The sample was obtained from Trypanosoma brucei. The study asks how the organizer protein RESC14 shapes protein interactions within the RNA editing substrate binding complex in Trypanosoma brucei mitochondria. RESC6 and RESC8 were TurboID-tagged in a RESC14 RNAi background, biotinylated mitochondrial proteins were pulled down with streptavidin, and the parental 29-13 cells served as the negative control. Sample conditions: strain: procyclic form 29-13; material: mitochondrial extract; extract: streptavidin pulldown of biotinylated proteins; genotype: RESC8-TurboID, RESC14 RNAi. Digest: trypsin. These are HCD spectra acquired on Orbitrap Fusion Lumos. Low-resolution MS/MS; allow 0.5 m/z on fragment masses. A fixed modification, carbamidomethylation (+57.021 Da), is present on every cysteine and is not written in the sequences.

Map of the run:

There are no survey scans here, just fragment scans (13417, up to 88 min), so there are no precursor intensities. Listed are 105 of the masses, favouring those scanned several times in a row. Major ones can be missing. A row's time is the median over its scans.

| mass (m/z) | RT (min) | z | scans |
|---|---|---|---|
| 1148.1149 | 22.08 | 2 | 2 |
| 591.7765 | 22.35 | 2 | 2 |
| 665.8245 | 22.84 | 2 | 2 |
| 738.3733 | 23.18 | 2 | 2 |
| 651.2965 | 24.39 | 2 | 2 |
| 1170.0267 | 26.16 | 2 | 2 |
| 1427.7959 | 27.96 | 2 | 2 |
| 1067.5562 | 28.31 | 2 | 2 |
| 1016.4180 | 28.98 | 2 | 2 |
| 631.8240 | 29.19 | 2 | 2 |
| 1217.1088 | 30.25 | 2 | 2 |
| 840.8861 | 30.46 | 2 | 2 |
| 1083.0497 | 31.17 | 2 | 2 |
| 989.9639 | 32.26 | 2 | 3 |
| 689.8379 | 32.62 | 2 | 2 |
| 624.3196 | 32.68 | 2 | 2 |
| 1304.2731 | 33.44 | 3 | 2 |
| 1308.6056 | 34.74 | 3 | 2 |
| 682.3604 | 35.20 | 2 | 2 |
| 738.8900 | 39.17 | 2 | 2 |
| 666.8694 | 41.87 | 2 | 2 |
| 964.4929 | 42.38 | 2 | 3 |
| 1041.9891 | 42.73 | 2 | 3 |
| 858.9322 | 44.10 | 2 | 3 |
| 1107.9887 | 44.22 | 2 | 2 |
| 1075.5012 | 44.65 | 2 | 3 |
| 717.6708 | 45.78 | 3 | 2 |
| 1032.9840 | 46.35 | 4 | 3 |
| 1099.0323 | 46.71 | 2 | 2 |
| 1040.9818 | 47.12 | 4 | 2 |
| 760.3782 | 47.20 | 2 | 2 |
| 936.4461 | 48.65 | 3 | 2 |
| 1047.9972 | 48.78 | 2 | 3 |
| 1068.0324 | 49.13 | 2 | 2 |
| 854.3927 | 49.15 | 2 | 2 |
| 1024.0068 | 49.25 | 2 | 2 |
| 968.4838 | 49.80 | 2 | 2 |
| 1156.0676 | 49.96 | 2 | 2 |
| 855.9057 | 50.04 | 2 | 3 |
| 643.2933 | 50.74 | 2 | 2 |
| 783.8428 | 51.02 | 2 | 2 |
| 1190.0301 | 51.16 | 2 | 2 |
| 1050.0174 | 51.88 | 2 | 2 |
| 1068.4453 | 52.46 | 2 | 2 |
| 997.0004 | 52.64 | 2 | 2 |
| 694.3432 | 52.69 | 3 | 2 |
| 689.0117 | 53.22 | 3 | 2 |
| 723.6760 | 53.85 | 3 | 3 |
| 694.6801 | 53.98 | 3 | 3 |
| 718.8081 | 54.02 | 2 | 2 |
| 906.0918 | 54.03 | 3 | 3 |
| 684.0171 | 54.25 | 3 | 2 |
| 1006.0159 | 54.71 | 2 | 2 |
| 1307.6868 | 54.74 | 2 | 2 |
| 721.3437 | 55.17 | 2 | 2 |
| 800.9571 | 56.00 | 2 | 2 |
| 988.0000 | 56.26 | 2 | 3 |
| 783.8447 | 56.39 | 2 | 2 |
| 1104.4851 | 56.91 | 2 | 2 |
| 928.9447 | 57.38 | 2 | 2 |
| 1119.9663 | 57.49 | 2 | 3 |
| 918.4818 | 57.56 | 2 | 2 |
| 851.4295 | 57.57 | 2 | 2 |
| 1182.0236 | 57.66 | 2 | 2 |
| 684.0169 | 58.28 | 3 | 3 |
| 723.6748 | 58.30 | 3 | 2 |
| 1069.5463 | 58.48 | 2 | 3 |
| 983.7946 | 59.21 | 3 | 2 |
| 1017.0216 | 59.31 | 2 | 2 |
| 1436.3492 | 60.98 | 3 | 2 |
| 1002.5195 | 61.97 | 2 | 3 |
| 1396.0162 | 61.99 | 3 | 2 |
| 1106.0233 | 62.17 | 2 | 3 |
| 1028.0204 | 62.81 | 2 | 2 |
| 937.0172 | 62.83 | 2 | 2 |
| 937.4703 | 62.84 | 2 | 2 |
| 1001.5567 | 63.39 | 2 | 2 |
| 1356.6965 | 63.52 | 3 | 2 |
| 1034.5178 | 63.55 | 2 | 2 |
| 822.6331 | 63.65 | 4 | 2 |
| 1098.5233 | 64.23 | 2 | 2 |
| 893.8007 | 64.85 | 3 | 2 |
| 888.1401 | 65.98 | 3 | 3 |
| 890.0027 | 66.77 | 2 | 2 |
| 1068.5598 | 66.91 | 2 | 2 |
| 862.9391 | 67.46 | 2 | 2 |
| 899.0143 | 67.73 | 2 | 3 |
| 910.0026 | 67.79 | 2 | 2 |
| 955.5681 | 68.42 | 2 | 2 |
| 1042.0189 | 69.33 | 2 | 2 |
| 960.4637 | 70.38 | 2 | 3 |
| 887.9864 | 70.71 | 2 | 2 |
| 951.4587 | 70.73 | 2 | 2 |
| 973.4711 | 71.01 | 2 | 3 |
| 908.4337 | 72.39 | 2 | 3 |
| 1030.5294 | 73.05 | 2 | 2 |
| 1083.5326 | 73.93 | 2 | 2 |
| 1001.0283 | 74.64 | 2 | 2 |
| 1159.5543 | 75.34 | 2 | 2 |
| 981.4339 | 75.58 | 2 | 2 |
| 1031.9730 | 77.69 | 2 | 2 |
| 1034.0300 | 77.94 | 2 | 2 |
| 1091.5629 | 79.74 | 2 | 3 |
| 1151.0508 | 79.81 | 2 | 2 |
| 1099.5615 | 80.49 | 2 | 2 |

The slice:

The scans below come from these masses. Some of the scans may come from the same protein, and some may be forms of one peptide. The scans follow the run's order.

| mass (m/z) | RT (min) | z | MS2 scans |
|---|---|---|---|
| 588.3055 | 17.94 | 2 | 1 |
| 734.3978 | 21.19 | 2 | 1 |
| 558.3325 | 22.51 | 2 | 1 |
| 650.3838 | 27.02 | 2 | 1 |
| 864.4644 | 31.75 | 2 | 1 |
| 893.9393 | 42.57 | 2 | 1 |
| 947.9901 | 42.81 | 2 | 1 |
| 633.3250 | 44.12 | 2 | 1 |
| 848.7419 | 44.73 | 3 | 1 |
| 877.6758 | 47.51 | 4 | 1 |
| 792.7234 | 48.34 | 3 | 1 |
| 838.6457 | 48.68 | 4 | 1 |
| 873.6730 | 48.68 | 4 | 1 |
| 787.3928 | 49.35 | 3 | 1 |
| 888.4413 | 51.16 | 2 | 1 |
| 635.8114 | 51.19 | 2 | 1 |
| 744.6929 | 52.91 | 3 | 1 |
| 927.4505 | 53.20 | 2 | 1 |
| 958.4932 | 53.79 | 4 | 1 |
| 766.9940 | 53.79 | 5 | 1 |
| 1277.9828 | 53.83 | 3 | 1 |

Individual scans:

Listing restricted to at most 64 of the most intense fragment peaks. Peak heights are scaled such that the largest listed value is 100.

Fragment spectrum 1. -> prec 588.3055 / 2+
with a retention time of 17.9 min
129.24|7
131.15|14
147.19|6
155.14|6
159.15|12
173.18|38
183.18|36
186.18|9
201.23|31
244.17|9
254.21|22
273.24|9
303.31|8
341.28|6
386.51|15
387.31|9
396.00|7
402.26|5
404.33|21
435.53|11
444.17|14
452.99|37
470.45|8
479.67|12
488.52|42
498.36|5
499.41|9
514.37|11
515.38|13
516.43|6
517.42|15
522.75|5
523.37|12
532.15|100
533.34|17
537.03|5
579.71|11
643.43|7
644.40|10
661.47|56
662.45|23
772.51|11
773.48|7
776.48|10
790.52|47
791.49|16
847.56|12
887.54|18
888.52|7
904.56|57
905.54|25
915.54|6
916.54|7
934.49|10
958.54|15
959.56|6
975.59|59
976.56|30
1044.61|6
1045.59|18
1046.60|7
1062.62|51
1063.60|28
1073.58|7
Peptide call: LSANEEQTRK [0.99]
From: Uncharacterized protein (Tb11.39.0010, Q386X1)
Peak annotations: y1 +K = 147.19; y2 +R = 303.31; y3 +T = 404.33; y5 +EQ = 661.47; y6 +E = 790.52; y6++ = 396.00; y7 +N = 904.56; y7++ = 452.99; y8 +A = 975.59; y8++ = 488.52; y9 +S = 1062.62; y9++ = 532.15; b2 +LS = 201.23; b5 +ANE = 515.38; b6 +E = 644.40; y1-H2O = 129.24; y4-H2O = 514.37; y5-H2O = 643.43; y7-NH3 = 887.54; y8-NH3 = 958.54; y9-H2O = 1044.61; y9-NH3 = 1045.59; b2-H2O = 183.18; b3-H2O = 254.21; b5-NH3 = 498.36; a2 = 173.18; a3 = 244.17; b7 or y6-H2O = 772.51; precursor-H2O++ = 579.71; y5 isotope = 662.45; y6 isotope = 791.49; y7-NH3 isotope = 888.52; y7 isotope = 905.54; y8-NH3 isotope = 959.56; y8 isotope = 976.56; y9-NH3 isotope = 1046.60; y9 isotope = 1063.60

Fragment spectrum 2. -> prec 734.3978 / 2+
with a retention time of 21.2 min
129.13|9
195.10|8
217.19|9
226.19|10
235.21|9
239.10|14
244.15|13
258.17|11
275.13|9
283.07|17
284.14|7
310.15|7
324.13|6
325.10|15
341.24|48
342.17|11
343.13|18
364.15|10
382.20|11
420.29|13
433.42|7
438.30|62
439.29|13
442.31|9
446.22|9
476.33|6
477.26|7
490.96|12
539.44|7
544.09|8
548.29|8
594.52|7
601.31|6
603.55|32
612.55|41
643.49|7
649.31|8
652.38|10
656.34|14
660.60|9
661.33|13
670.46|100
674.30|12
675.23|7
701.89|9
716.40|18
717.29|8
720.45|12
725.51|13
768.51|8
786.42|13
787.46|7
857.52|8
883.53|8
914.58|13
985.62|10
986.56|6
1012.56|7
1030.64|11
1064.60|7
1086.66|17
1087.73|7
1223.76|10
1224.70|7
Peptide call: FPHTAGHGPKPPPK [0.99]
From: Uncharacterized protein (Tb11.39.0010, Q386X1)
Peak annotations: y2 +PK = 244.15; y3 +P = 341.24; y4 +P = 438.30; y7 +GPK = 720.45; y8 +H = 857.52; y9 +G = 914.58; y10 +A = 985.62; y11 +T = 1086.66; y11++ = 544.09; y12 +H = 1223.76; y12++ = 612.55; b3 +FPH = 382.20; b10 = 1030.64; b12 +PP = 1224.70; y1-H2O = 129.13; y2-H2O = 226.19; y3-NH3 = 324.13; y4-H2O = 420.29; y5-H2O = 548.29; y12-H2O++ = 603.55; b3-H2O = 364.15; b10-H2O = 1012.56; a2 = 217.19; b13++ or y13++ = 661.33; precursor-H2O++ = 725.51; y4 isotope = 439.29; y10 isotope = 986.56; y11 isotope = 1087.73

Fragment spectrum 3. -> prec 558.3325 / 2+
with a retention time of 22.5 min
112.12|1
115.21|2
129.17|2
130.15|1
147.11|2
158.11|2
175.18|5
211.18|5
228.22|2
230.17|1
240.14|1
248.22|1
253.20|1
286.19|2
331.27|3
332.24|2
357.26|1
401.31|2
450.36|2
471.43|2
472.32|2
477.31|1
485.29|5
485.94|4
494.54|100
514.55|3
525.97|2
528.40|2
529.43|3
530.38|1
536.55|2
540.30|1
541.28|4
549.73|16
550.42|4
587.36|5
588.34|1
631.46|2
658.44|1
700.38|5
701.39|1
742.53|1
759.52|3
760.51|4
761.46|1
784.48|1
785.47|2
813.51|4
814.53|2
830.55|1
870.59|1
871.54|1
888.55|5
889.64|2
Peptide call: ARETEILRK [0.99]
From: Uncharacterized protein (Tb11.39.0010, Q386X1)
Peak annotations: y4 = 529.43; y6 +TE = 759.52; y7 +E = 888.55; b2 +AR = 228.22; b5 +ETE = 587.36; b6 +I = 700.38; b7 +L = 813.51; b8++ +R = 485.29; y1-H2O = 129.17; b2-NH3 = 211.18; a7 = 785.47; b5 isotope = 588.34; b6 isotope = 701.39; b7 isotope = 814.53; y7 isotope = 889.64

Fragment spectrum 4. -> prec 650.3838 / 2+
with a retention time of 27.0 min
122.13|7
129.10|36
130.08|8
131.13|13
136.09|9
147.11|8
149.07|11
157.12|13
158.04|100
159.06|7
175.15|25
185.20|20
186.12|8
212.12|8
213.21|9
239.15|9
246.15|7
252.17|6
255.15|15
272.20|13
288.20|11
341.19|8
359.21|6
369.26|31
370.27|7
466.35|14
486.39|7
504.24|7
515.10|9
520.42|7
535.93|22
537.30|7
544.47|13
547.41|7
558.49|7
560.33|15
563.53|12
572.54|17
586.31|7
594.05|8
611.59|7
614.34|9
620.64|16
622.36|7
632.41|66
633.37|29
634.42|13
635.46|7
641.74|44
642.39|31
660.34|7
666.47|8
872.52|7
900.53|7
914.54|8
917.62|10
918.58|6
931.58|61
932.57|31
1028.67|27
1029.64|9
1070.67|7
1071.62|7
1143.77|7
Peptide call: IVRPAESFKPR [0.99]
From: STOP axonemal protein (Tb08.11J15.480, Q57YM5)
Peak annotations: y1 +R = 175.15; y2 +P = 272.20; y4 +FK = 547.41; y5 +S = 634.42; y8 +PAE = 931.58; y9++ +R = 544.47; y10++ +V = 594.05; b2 +IV = 213.21; b3 +R = 369.26; b4 +P = 466.35; b5 +A = 537.30; b6 +E = 666.47; b8 +SF = 900.53; b9 +K = 1028.67; b10++ +P = 563.53; y1-H2O = 157.12; y2-NH3 = 255.15; y8-NH3 = 914.54; y9-NH3 = 1070.67; b5-NH3 = 520.42; a2 = 185.20; a3 = 341.19; a8 = 872.52; precursor-H2O++ = 641.74; b3 isotope = 370.27; y8 isotope = 932.57; b9 isotope = 1029.64

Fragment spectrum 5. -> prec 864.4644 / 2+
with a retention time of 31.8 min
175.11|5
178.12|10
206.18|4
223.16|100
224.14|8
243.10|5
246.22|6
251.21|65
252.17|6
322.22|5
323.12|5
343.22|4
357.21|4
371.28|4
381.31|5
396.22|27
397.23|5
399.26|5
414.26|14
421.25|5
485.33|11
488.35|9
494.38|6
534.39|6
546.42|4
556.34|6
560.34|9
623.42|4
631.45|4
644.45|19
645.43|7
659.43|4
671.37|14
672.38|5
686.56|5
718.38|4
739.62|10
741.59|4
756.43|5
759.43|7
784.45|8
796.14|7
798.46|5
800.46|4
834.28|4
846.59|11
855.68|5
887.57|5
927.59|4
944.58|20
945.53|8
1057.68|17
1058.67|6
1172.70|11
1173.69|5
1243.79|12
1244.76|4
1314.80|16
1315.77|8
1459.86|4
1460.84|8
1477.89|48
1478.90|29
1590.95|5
Peptide call: HIYAADIGKDGVNQVK [0.99]
From: Uncharacterized protein (Tb11.39.0010, Q386X1)
Peak annotations: y2 +VK = 246.22; y4 +NQ = 488.35; y6 +GV = 644.45; y7 +D = 759.43; y8 +K = 887.57; y9 +G = 944.58; y10 +I = 1057.68; y11 +D = 1172.70; y12 +A = 1243.79; y13 +A = 1314.80; y14 +Y = 1477.89; y14++ = 739.62; y15 +I = 1590.95; y15++ = 796.14; b2 +HI = 251.21; b3 +Y = 414.26; b4 +A = 485.33; b5 +A = 556.34; b6 +D = 671.37; b7 +I = 784.45; b8++ +G = 421.25; y3-NH3 = 357.21; y9-NH3 = 927.59; y14-H2O = 1459.86; y14-NH3 = 1460.84; b3-H2O = 396.22; a2 = 223.16; a7 = 756.43; precursor-H2O++ = 855.68; y6 isotope = 645.43; b6 isotope = 672.38; y9 isotope = 945.53; y10 isotope = 1058.67; y11 isotope = 1173.69; y12 isotope = 1244.76; y13 isotope = 1315.77; y14 isotope = 1478.90

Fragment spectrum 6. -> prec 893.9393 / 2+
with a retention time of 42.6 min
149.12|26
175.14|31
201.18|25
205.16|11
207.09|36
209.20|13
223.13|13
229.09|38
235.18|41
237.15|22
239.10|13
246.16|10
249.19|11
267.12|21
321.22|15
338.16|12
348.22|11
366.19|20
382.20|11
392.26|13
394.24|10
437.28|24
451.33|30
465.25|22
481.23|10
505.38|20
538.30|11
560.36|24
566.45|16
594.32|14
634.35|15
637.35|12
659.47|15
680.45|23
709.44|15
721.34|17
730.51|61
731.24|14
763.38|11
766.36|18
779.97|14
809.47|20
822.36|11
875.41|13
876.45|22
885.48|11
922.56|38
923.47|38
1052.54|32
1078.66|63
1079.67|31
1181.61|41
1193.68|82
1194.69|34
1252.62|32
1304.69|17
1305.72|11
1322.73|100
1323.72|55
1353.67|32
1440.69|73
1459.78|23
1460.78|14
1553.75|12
Peptide call: VEVHEDGVLENDIYR [0.99]
From: Uncharacterized protein (Tb11.39.0010, Q386X1)
Peak annotations: y1 +R = 175.14; y2 +Y = 338.16; y3 +I = 451.33; y4 +D = 566.45; y5 +N = 680.45; y6 +E = 809.47; y7 +L = 922.56; y9 +GV = 1078.66; y10 +D = 1193.68; y11 +E = 1322.73; y12 +H = 1459.78; y12++ = 730.51; y13++ +V = 779.97; b2 +VE = 229.09; b4 +VH = 465.25; b5 +E = 594.32; b6 +D = 709.44; b7 +G = 766.36; y2-NH3 = 321.22; y11-H2O = 1304.69; a2 = 201.18; a4 = 437.28; y9 isotope = 1079.67; y10 isotope = 1194.69; y11 isotope = 1323.72; y12 isotope = 1460.78

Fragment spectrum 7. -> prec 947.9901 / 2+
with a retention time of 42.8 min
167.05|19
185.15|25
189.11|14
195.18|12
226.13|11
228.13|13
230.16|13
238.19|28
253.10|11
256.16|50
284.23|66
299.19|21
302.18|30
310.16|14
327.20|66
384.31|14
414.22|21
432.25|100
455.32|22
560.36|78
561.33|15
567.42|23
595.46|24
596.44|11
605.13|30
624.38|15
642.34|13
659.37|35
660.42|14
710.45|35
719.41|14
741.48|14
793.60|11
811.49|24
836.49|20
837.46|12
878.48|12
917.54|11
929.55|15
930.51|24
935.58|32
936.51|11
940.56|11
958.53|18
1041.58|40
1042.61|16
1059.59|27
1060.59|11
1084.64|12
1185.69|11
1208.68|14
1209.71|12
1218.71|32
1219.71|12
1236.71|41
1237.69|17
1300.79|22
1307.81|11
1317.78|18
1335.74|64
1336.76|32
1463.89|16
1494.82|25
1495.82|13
Peptide call: no confident match

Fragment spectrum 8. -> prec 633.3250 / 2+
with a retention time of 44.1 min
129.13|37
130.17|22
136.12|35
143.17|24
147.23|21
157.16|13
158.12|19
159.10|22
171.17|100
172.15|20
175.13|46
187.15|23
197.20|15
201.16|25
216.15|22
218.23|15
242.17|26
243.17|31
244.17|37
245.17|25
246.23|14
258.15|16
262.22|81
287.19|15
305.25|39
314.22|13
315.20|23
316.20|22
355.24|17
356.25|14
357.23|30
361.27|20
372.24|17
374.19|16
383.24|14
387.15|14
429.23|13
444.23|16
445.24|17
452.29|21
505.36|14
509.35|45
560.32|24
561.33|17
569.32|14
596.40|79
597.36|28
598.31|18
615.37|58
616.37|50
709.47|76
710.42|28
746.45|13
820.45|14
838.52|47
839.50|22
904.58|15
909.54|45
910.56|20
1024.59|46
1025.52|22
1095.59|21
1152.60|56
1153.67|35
Peptide call: LGADAELSGFSAK [0.99]
From: Elongation factor TU, putative (Tb10.389.0070, Q388R1)
Peak annotations: y1 +K = 147.23; y2 +A = 218.23; y3 +S = 305.25; y4 +F = 452.29; y5 +G = 509.35; y6 +S = 596.40; y7 +L = 709.47; y7++ = 355.24; y8 +E = 838.52; y9 +A = 909.54; y10 +D = 1024.59; y11 +A = 1095.59; y12 +G = 1152.60; b2 +LG = 171.17; b3 +A = 242.17; b4 +D = 357.23; y1-H2O = 129.13; y2-NH3 = 201.16; y3-H2O = 287.19; y8-H2O = 820.45; a2 = 143.17; y6 isotope = 597.36; y7 isotope = 710.42; y8 isotope = 839.50; y9 isotope = 910.56; y10 isotope = 1025.52; y12 isotope = 1153.67

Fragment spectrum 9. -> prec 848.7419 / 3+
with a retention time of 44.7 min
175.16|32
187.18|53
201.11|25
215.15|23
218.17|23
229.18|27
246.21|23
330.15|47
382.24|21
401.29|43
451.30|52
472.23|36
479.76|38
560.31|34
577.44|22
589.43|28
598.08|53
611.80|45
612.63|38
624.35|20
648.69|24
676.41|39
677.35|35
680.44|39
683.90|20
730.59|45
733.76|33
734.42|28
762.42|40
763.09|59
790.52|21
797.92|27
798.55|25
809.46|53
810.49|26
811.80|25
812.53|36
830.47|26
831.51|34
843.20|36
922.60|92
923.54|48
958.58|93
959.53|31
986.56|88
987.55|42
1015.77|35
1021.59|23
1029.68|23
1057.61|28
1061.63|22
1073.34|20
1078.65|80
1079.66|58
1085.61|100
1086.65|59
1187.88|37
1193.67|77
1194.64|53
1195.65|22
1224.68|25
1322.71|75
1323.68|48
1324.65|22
Compared with scan 6, the neutral mass is about 757.34 Da heavier. The peaks in common include scan 6's y3, y5, y6, y7, y9, y10, y11 and y12++. Moved by the same mass: that scan's b2 to 986.56 (b9 here).
Peptide call: GLNDDSRVEVHEDGVLENDIYR [0.99]
From: Uncharacterized protein (Tb11.39.0010, Q386X1)
Peak annotations: y1 +R = 175.16; y3 +IY = 451.30; y5 +ND = 680.44; y6 +E = 809.46; y7 +L = 922.60; y8 +V = 1021.59; y9 +G = 1078.65; y10 +D = 1193.67; y11 +E = 1322.71; y12++ +H = 730.59; y16+++ = 648.69; y17++ +S = 1015.77; y18++ +D = 1073.34; y20++ +ND = 1187.88; b9 = 986.56; b10 +V = 1085.61; b11++ +H = 611.80; b12++ +E = 676.41; b13++ +D = 733.76; b14++ +G = 762.42; b15++ +V = 811.80; y9-NH3 = 1061.63; b4-H2O = 382.24; a10 = 1057.61; precursor-H2O+++ = 843.20; y6 isotope = 810.49; y7 isotope = 923.54; b9 isotope = 987.55; y9 isotope = 1079.66; b10 isotope = 1086.65; y10 isotope = 1194.64; y11 isotope = 1323.68

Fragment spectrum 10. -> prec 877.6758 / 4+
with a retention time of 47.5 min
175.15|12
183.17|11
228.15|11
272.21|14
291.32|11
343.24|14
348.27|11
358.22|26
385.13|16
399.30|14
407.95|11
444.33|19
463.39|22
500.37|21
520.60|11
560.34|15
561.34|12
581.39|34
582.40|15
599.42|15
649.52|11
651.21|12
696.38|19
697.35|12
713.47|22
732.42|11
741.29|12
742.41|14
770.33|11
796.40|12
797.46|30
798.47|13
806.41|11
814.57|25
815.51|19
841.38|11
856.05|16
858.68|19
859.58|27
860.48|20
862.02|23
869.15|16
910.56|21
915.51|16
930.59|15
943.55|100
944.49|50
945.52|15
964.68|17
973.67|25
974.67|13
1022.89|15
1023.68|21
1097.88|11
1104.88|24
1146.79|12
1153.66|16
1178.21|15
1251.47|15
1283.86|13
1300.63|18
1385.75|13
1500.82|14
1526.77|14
Peptide call: RLDDVNTEPLM[Oxidation]YVETSKDASSTELTDHTAPR [0.99]
From: Uncharacterized protein (Tb11.39.0010, Q386X1)
Peak annotations: y1 +R = 175.15; y2 +P = 272.21; y3 +A = 343.24; y4 +T = 444.33; y5 +H = 581.39; y6 +D = 696.38; y7 +T = 797.46; y8 +L = 910.56; y13 = 1385.75; y14 +D = 1500.82; y16++ +SK = 858.68; y18++ +ET = 973.67; y20++ +YV = 1104.88; y21++ +M[Oxidation] = 1178.21; y23+++ +PL = 856.05; b4 = 500.37; b5 +V = 599.42; b6 +N = 713.47; b7 +T = 814.57; b7++ = 407.95; b8 +E = 943.55; b10 +PL = 1153.66; b11 +M[Oxidation] = 1300.63; b19++ = 1097.88; b7-H2O = 796.40; a8 = 915.51; y5++ or b5-H2O++ = 291.32; b12++ or b19+++ = 732.42; y18-H2O++ or y26-H2O+++ = 964.68; y7 isotope = 798.47; b8 isotope = 944.49

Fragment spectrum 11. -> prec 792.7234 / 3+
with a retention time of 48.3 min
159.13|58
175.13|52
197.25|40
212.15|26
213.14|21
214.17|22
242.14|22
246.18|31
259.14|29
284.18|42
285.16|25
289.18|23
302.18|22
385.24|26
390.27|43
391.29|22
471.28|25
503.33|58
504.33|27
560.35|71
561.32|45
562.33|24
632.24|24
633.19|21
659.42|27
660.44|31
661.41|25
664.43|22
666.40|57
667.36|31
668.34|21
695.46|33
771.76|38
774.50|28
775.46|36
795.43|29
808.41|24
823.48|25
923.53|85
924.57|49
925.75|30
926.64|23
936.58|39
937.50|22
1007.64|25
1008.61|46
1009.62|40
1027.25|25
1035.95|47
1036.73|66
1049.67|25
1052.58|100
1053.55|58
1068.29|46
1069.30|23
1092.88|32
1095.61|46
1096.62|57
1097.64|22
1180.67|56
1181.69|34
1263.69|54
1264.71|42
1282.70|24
Peptide call: KIGYSEEEIM[Oxidation]KEEQYLTNR [0.99]
From: Uncharacterized protein (Tb11.39.0010, Q386X1)
Peak annotations: y1 +R = 175.13; y2 +N = 289.18; y3 +T = 390.27; y4 +L = 503.33; y5 +Y = 666.40; y7 +EQ = 923.53; y8 +E = 1052.58; y9 +K = 1180.67; y10++ +M[Oxidation] = 664.43; y17++ = 1068.29; b2 +KI = 242.14; b8 = 936.58; b9 +I = 1049.67; b6-H2O = 660.44; a2 = 214.17; y5 isotope = 667.36; y7 isotope = 924.57; y8 isotope = 1053.55; y9 isotope = 1181.69

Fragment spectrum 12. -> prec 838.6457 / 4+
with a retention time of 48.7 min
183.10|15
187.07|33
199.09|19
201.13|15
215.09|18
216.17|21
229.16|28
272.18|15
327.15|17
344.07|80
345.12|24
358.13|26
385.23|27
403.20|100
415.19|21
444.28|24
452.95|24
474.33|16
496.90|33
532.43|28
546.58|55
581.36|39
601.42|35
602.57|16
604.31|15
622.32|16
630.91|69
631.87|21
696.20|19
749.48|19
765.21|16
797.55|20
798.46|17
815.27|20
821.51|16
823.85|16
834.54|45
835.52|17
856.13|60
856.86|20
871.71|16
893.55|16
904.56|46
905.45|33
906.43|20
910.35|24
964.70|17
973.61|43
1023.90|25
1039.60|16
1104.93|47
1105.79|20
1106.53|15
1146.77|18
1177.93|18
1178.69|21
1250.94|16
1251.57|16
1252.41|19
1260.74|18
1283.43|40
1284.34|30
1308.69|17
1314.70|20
Against scan 10, the neutral mass is about 156.12 Da lighter. The peaks in common include scan 10's y4, y5, y7, y8, y18++, y20++, y21++ and y23+++. Moved by the same mass: scan 10's b4 to 344.07 (b3 here).
Peptide call: LDDVNTEPLM[Oxidation]YVETSKDASSTELTDHTAPR [0.99]
From: Uncharacterized protein (Tb11.39.0010, Q386X1)
Peak annotations: y2 +PR = 272.18; y4 +TA = 444.28; y5 +H = 581.36; y7 +TD = 797.55; y8 +L = 910.35; y9 +E = 1039.60; y12 +SST = 1314.70; y15++ +KDA = 815.27; y18++ +ETS = 973.61; y20++ +YV = 1104.93; y21++ +M[Oxidation] = 1177.93; y23++ +PL = 1283.43; y23+++ = 856.13; b2 +LD = 229.16; b3 +D = 344.07; b20++ = 1106.53; a2 = 201.13; a4 = 415.19; precursor-H2O++++ = 834.54

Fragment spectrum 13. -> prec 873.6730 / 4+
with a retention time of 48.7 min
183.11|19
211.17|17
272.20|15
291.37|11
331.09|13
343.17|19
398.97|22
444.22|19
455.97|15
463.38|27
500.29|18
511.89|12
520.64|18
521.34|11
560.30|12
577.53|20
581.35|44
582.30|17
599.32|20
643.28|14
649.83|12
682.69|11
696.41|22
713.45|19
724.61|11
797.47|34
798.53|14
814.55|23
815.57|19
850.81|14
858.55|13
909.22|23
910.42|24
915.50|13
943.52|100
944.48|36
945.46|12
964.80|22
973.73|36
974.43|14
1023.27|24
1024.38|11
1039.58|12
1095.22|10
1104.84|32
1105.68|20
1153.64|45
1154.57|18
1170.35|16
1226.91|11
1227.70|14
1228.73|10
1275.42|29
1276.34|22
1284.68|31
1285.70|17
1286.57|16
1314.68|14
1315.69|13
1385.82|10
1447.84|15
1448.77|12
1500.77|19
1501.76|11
Compared with scan 10, this peptide measures about 16.01 Da lighter. Shared peaks include scan 10's y6, y7, y8, y13, y14, y16++, y18++ and y20++. Moved by the same mass, divided by the ion's charge: that scan's b11 to 1284.68, y21++ to 1170.35, y23+++ to 850.81.
Peptide call: RLDDVNTEPLMYVETSKDASSTELTDHTAPR [0.99]
From: Uncharacterized protein (Tb11.39.0010, Q386X1)
Peak annotations: y2 +PR = 272.20; y3 +A = 343.17; y4 +T = 444.22; y5 +H = 581.35; y6 +D = 696.41; y7 +T = 797.47; y8 +L = 910.42; y8++ = 455.97; y9 +E = 1039.58; y11 +ST = 1227.70; y12 +S = 1314.68; y13 +A = 1385.82; y14 +D = 1500.77; y16++ +SK = 858.55; y17++ +T = 909.22; y18++ +E = 973.73; y19++ +V = 1023.27; y19+++ = 682.69; y20++ +Y = 1104.84; y21++ +M = 1170.35; y23++ +PL = 1275.42; y23+++ = 850.81; b4 = 500.29; b5 +V = 599.32; b6 +N = 713.45; b7 +T = 814.55; b8 +E = 943.52; b10 +PL = 1153.64; b10++ = 577.53; b11 +M = 1284.68; b12++ +Y = 724.61; a8 = 915.50; y5++ or b5-H2O++ = 291.37; y22++ or b22++ = 1226.91; y7 isotope = 798.53; b8 isotope = 944.48; b10 isotope = 1154.57; y11 isotope = 1228.73; b11 isotope = 1285.70; y12 isotope = 1315.69; y14 isotope = 1501.76

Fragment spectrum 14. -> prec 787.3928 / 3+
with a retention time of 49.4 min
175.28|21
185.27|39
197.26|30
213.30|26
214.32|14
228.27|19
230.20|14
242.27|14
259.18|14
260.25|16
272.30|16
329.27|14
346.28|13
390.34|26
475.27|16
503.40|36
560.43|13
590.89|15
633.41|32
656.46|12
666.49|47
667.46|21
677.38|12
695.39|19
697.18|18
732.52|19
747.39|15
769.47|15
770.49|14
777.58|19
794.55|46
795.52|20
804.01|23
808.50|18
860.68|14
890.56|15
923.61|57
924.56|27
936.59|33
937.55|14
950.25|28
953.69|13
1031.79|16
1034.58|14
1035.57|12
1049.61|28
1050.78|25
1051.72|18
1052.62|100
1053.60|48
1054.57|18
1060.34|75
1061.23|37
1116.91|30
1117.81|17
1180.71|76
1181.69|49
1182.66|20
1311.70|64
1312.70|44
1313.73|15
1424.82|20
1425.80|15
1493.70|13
Against scan 11, the neutral mass is about 15.99 Da lighter. Recurring here: that scan's b8, b9, y1, y3, y4, y5, y7 and y8. Moved by the same mass, divided by the ion's charge: that scan's y10++ to 656.46, y17++ to 1060.34.
Peptide call: KIGYSEEEIMKEEQYLTNR [0.99]
From: Uncharacterized protein (Tb11.39.0010, Q386X1)
Peak annotations: y1 +R = 175.28; y3 +TN = 390.34; y4 +L = 503.40; y5 +Y = 666.49; y6 +Q = 794.55; y7 +E = 923.61; y8 +E = 1052.62; y10 +MK = 1311.70; y10++ = 656.46; y11 +I = 1424.82; y15++ = 950.25; y16++ +Y = 1031.79; y17++ +G = 1060.34; y18++ +I = 1116.91; b2 +KI = 242.27; b8 = 936.59; b9 +I = 1049.61; y2-NH3 = 272.30; y8-H2O = 1034.58; y9++ or b10++ = 590.89; y12++ or y6-NH3 = 777.58; y9 or b10 = 1180.71; y5 isotope = 667.46; y6 isotope = 795.52; y7 isotope = 924.56; b8 isotope = 937.55; y8 isotope = 1053.60; y10 isotope = 1312.70; y11 isotope = 1425.80

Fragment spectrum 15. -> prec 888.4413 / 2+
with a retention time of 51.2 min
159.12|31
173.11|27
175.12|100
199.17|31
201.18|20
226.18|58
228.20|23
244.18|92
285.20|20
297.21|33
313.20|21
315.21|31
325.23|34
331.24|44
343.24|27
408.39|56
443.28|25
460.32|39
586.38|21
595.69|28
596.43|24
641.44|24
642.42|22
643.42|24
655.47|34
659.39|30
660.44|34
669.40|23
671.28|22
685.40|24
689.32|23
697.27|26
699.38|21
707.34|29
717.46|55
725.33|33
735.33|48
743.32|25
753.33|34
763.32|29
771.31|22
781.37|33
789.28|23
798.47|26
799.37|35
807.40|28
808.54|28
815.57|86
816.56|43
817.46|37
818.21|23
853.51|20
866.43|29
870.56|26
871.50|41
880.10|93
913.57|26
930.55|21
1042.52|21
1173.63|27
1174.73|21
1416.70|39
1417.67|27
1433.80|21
Peptide call: AATVNEMEDLLEERR [0.99]
From: Uncharacterized protein (Tb11.39.0010, Q386X1)
Peak annotations: y1 +R = 175.12; y2 +R = 331.24; y3 +E = 460.32; y6 +LLE = 815.57; y7 +D = 930.55; y10++ +EME = 660.44; y11 +N = 1433.80; b3 +AAT = 244.18; b4 +V = 343.24; b6 +NE = 586.38; y2-H2O = 313.20; y3-NH3 = 443.28; y5-NH3 = 685.40; y6-NH3 = 798.47; y7-NH3 = 913.57; y8-NH3 = 1042.52; y9-NH3 = 1173.63; y13-H2O++ = 808.54; b3-H2O = 226.18; b4-H2O = 325.23; b7-H2O = 699.38; a4 = 315.21; a7 = 689.32; b7 or y11++ = 717.46; y6 isotope = 816.56; y9-NH3 isotope = 1174.73

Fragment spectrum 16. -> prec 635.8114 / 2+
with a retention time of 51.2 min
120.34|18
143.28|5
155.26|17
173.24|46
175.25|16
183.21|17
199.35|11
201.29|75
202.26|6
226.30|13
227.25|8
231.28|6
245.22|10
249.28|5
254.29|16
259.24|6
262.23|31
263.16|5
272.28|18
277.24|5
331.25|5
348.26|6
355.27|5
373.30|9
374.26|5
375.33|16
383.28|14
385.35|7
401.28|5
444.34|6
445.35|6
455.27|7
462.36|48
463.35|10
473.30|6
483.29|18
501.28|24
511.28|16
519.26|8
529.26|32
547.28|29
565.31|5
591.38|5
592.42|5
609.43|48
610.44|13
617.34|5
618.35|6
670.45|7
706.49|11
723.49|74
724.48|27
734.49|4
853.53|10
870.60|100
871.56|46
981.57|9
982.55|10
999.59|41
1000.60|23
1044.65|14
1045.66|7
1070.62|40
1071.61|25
Peptide call: EAAEFNFSLSR [0.99]
From: Uncharacterized protein (Tb11.39.0010, Q386X1)
Peak annotations: y1 +R = 175.25; y2 +S = 262.23; y3 +L = 375.33; y4 +S = 462.36; y5 +F = 609.43; y6 +N = 723.49; y7 +F = 870.60; y8 +E = 999.59; y9 +A = 1070.62; b2 +EA = 201.29; b3 +A = 272.28; b4 +E = 401.28; y2-NH3 = 245.22; y4-H2O = 444.34; y4-NH3 = 445.35; y5-H2O = 591.38; y6-NH3 = 706.49; y7-NH3 = 853.53; y8-NH3 = 982.55; b2-H2O = 183.21; b3-H2O = 254.29; b4-H2O = 383.28; a2 = 173.24; a4 = 373.30; y8-H2O or a9 = 981.57; imm(F) = 120.34; y4 isotope = 463.35; y5 isotope = 610.44; y6 isotope = 724.48; y7 isotope = 871.56; y8 isotope = 1000.60; y9 isotope = 1071.61

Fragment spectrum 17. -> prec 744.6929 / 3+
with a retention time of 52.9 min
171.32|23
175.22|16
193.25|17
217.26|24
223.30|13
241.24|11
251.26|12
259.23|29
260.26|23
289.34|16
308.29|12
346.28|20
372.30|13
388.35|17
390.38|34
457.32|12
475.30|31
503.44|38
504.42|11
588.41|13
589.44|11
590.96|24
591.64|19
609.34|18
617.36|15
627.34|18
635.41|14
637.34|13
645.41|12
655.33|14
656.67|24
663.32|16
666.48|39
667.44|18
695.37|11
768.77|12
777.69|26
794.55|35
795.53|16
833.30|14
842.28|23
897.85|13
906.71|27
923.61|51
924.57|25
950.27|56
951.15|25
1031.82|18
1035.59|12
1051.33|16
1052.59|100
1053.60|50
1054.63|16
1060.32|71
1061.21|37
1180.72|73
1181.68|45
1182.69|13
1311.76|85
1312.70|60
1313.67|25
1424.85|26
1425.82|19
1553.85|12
Against scan 14, the neutral mass is about 128.10 Da lighter. Shared peaks include scan 14's y6, y7, y10, y10++, y11, y15++, y16++ and y17++.
Peptide call: IGYSEEEIMKEEQYLTNR [0.99]
From: Uncharacterized protein (Tb11.39.0010, Q386X1)
Peak annotations: y1 +R = 175.22; y2 +N = 289.34; y3 +T = 390.38; y4 +L = 503.44; y5 +Y = 666.48; y6 +Q = 794.55; y7 +E = 923.61; y10 +MKE = 1311.76; y10++ = 656.67; y11 +I = 1424.85; y12 +E = 1553.85; y12++ = 777.69; y13++ +E = 842.28; y14++ +E = 906.71; y15++ +S = 950.27; y16++ +Y = 1031.82; y17++ +G = 1060.32; b2 +IG = 171.32; b11++ = 655.33; y3-H2O = 372.30; y8-NH3 = 1035.59; y17-H2O++ = 1051.33; y9++ or b10++ = 590.96; y8 or b9 = 1052.59; y9 or b10 = 1180.72; y4 isotope = 504.42; y5 isotope = 667.44; y6 isotope = 795.53; y7 isotope = 924.57; y10 isotope = 1312.70; y11 isotope = 1425.82

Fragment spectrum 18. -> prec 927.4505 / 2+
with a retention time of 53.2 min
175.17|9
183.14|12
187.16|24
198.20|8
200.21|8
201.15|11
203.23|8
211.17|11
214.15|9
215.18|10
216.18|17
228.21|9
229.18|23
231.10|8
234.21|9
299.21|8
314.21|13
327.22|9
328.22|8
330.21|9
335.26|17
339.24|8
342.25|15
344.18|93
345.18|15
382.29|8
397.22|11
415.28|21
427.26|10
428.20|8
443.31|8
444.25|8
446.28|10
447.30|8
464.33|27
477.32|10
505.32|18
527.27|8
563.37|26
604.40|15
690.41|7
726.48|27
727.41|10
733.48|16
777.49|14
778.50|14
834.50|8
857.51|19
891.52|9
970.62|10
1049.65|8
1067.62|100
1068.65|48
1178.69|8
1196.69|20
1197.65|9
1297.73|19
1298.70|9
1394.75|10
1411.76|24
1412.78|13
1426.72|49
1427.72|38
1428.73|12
Peptide call: LDDVNTEPLMYVETSK [0.99]
From: Uncharacterized protein (Tb11.39.0010, Q386X1)
Peak annotations: y2 +SK = 234.21; y3 +T = 335.26; y4 +E = 464.33; y5 +V = 563.37; y6 +Y = 726.48; y7 +M = 857.51; y8 +L = 970.62; y9 +P = 1067.62; y10 +E = 1196.69; y11 +T = 1297.73; y12 +N = 1411.76; b2 +LD = 229.18; b3 +D = 344.18; b4 +V = 443.31; y2-H2O = 216.18; y4-H2O = 446.28; y9-H2O = 1049.65; y10-H2O = 1178.69; y12-NH3 = 1394.75; b2-H2O = 211.17; a2 = 201.15; a4 = 415.28; y6 isotope = 727.41; y9 isotope = 1068.65; y10 isotope = 1197.65; y11 isotope = 1298.70; y12 isotope = 1412.78

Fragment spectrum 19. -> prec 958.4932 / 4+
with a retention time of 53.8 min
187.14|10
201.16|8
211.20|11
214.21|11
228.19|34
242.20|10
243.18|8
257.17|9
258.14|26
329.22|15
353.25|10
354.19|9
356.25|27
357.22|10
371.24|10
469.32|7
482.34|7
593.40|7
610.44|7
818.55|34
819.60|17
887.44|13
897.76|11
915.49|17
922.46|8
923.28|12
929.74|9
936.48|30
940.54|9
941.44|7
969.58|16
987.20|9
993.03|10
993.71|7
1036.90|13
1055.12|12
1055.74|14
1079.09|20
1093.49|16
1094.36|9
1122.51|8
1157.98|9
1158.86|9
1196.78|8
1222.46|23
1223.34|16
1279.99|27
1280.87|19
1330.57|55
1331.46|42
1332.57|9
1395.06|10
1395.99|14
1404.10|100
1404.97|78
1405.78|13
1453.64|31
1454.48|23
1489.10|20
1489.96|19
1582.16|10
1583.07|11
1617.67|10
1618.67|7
Peptide call: VQQLEAGEAVFTDEELVERPEELCLKPKPYGTR [0.99]
From: Uncharacterized protein (Tb11.39.0010, Q386X1)
Peak annotations: y5 = 593.40; y7 +PK = 818.55; y10++ +CLK = 610.44; y15++ = 922.46; y16++ +E = 987.20; y17++ +V = 1036.90; y18++ +L = 1093.49; y19++ +E = 1157.98; y20++ +E = 1222.46; y21++ +D = 1279.99; y22++ +T = 1330.57; y22+++ = 887.44; y23++ +F = 1404.10; y23+++ = 936.48; y24++ +V = 1453.64; y24+++ = 969.58; y25++ +A = 1489.10; y25+++ = 993.03; y27++ +GE = 1582.16; y27+++ = 1055.12; y28++ +A = 1617.67; b2 +VQ = 228.19; b3 +Q = 356.25; b4 +L = 469.32; y2-H2O = 258.14; b2-NH3 = 211.20; y7 isotope = 819.60

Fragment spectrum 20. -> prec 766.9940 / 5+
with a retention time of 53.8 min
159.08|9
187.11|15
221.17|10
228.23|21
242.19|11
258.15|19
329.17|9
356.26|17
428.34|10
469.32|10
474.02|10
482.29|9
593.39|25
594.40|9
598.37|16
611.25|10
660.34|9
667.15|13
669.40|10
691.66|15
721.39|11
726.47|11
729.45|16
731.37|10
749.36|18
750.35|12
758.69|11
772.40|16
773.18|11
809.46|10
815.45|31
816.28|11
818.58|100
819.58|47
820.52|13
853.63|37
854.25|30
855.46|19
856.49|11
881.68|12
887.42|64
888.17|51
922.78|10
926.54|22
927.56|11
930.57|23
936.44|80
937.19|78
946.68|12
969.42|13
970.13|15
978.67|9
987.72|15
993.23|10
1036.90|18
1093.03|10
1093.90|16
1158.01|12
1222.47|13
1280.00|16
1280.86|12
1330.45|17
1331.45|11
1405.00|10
The same neutral mass as scan 19, at another charge and at about the same time. Recurring here: scan 19's y19++, y20++, y21++, y22++, y22+++, y23+++, y24+++ and y25+++.
Peptide call: VQQLEAGEAVFTDEELVERPEELCLKPKPYGTR [0.99]
From: Uncharacterized protein (Tb11.39.0010, Q386X1)
Peak annotations: y5 = 593.39; y6 +K = 721.39; y7 +P = 818.58; y8 +K = 946.68; y8++ = 474.02; y11++ +LCL = 667.15; y15++ = 922.78; y17++ +VE = 1036.90; y17+++ = 691.66; y18++ +L = 1093.03; y18+++ = 729.45; y19++ +E = 1158.01; y19+++ = 772.40; y20++ +E = 1222.47; y20+++ = 815.45; y21++ +D = 1280.00; y21+++ = 853.63; y22++ +T = 1330.45; y22+++ = 887.42; y23+++ +F = 936.44; y24+++ +V = 969.42; y25+++ +A = 993.23; b2 +VQ = 228.23; b3 +Q = 356.26; b4 +L = 469.32; b5 +E = 598.37; b6 +A = 669.40; b7 +G = 726.47; b9 +EA = 926.54; y5 isotope = 594.40; y7 isotope = 819.58; b9 isotope = 927.56

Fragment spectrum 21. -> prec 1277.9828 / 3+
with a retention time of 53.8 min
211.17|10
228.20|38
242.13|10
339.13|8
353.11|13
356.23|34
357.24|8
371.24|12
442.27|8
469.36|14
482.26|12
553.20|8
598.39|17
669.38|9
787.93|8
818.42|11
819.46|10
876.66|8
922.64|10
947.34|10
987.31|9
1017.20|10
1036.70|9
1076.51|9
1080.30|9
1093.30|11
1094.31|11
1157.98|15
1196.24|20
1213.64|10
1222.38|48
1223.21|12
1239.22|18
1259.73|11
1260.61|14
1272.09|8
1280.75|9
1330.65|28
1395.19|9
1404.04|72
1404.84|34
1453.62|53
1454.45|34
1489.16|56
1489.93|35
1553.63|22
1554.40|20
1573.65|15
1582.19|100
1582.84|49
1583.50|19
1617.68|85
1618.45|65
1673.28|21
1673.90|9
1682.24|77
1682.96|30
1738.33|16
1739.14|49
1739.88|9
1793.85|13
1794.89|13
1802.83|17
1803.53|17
Peptide call: VQQLEAGEAVFTDEELVERPEELCLKPKPYGTR at M+1 [0.99]
From: Uncharacterized protein (Tb11.39.0010, Q386X1)
Peak annotations: y7 = 818.42; y15++ = 922.64; y16++ +E = 987.31; y17++ +V = 1036.70; y18++ +L = 1093.30; y19++ +E = 1157.98; y20++ +E = 1222.38; y22++ +TD = 1330.65; y23++ +F = 1404.04; y24++ +V = 1453.62; y25++ +A = 1489.16; y26++ +E = 1553.63; y27++ +G = 1582.19; y28++ +A = 1617.68; y29++ +E = 1682.24; y30++ +L = 1738.33; y31++ +Q = 1802.83; b2 +VQ = 228.20; b3 +Q = 356.23; b4 +L = 469.36; b5 +E = 598.39; b6 +A = 669.38; b28+++ = 1080.30; b2-NH3 = 211.17; b3-NH3 = 339.13; precursor-H2O+++ = 1272.09; b3 isotope = 357.24

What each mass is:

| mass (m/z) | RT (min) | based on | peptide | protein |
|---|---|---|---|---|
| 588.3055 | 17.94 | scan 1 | LSANEEQTRK | Uncharacterized protein (Q386X1) |
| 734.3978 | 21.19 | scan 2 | FPHTAGHGPKPPPK | Uncharacterized protein (Q386X1) |
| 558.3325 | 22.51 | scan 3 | ARETEILRK | Uncharacterized protein (Q386X1) |
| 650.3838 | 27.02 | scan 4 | IVRPAESFKPR | Tb08.11J15.480 |
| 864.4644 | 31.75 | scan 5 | HIYAADIGKDGVNQVK | Uncharacterized protein (Q386X1) |
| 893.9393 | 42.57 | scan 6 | VEVHEDGVLENDIYR | Uncharacterized protein (Q386X1) |
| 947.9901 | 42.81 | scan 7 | unknown | - |
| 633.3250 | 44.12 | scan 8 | LGADAELSGFSAK | Elongation factor TU, putative (Q388R1) |
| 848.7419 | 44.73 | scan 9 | GLNDDSRVEVHEDGVLENDIYR | Uncharacterized protein (Q386X1) |
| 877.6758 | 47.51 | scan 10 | RLDDVNTEPLM[Oxidation]YVETSKDASSTELTDHTAPR | Uncharacterized protein (Q386X1) |
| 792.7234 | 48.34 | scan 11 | KIGYSEEEIM[Oxidation]KEEQYLTNR | Uncharacterized protein (Q386X1) |
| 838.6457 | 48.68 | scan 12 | LDDVNTEPLM[Oxidation]YVETSKDASSTELTDHTAPR | Uncharacterized protein (Q386X1) |
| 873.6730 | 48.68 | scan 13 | RLDDVNTEPLMYVETSKDASSTELTDHTAPR | Uncharacterized protein (Q386X1) |
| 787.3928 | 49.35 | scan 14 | KIGYSEEEIMKEEQYLTNR | Uncharacterized protein (Q386X1) |
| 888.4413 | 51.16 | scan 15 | AATVNEMEDLLEERR | Uncharacterized protein (Q386X1) |
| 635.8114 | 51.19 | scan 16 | EAAEFNFSLSR | Uncharacterized protein (Q386X1) |
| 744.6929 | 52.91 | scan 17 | IGYSEEEIMKEEQYLTNR | Uncharacterized protein (Q386X1) |
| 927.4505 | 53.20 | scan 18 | LDDVNTEPLMYVETSK | Uncharacterized protein (Q386X1) |
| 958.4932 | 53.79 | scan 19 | VQQLEAGEAVFTDEELVERPEELCLKPKPYGTR | Uncharacterized protein (Q386X1) |
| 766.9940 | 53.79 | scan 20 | VQQLEAGEAVFTDEELVERPEELCLKPKPYGTR | Uncharacterized protein (Q386X1) |
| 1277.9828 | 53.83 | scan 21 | VQQLEAGEAVFTDEELVERPEELCLKPKPYGTR at M+1 | Uncharacterized protein (Q386X1) |

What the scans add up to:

- Scans 1, 2, 3, 5, 6, 9, 10, 11, 12, 13, 14, 15, 16, 17, 18, 19, 20 and 21: 14 peptides of Uncharacterized protein (Tb11.39.0010, Q386X1). These scans cover residues 46-76, 193-219, 242-289, 295-310, 338-347, 351-361 and 387-422 of its 495 residues.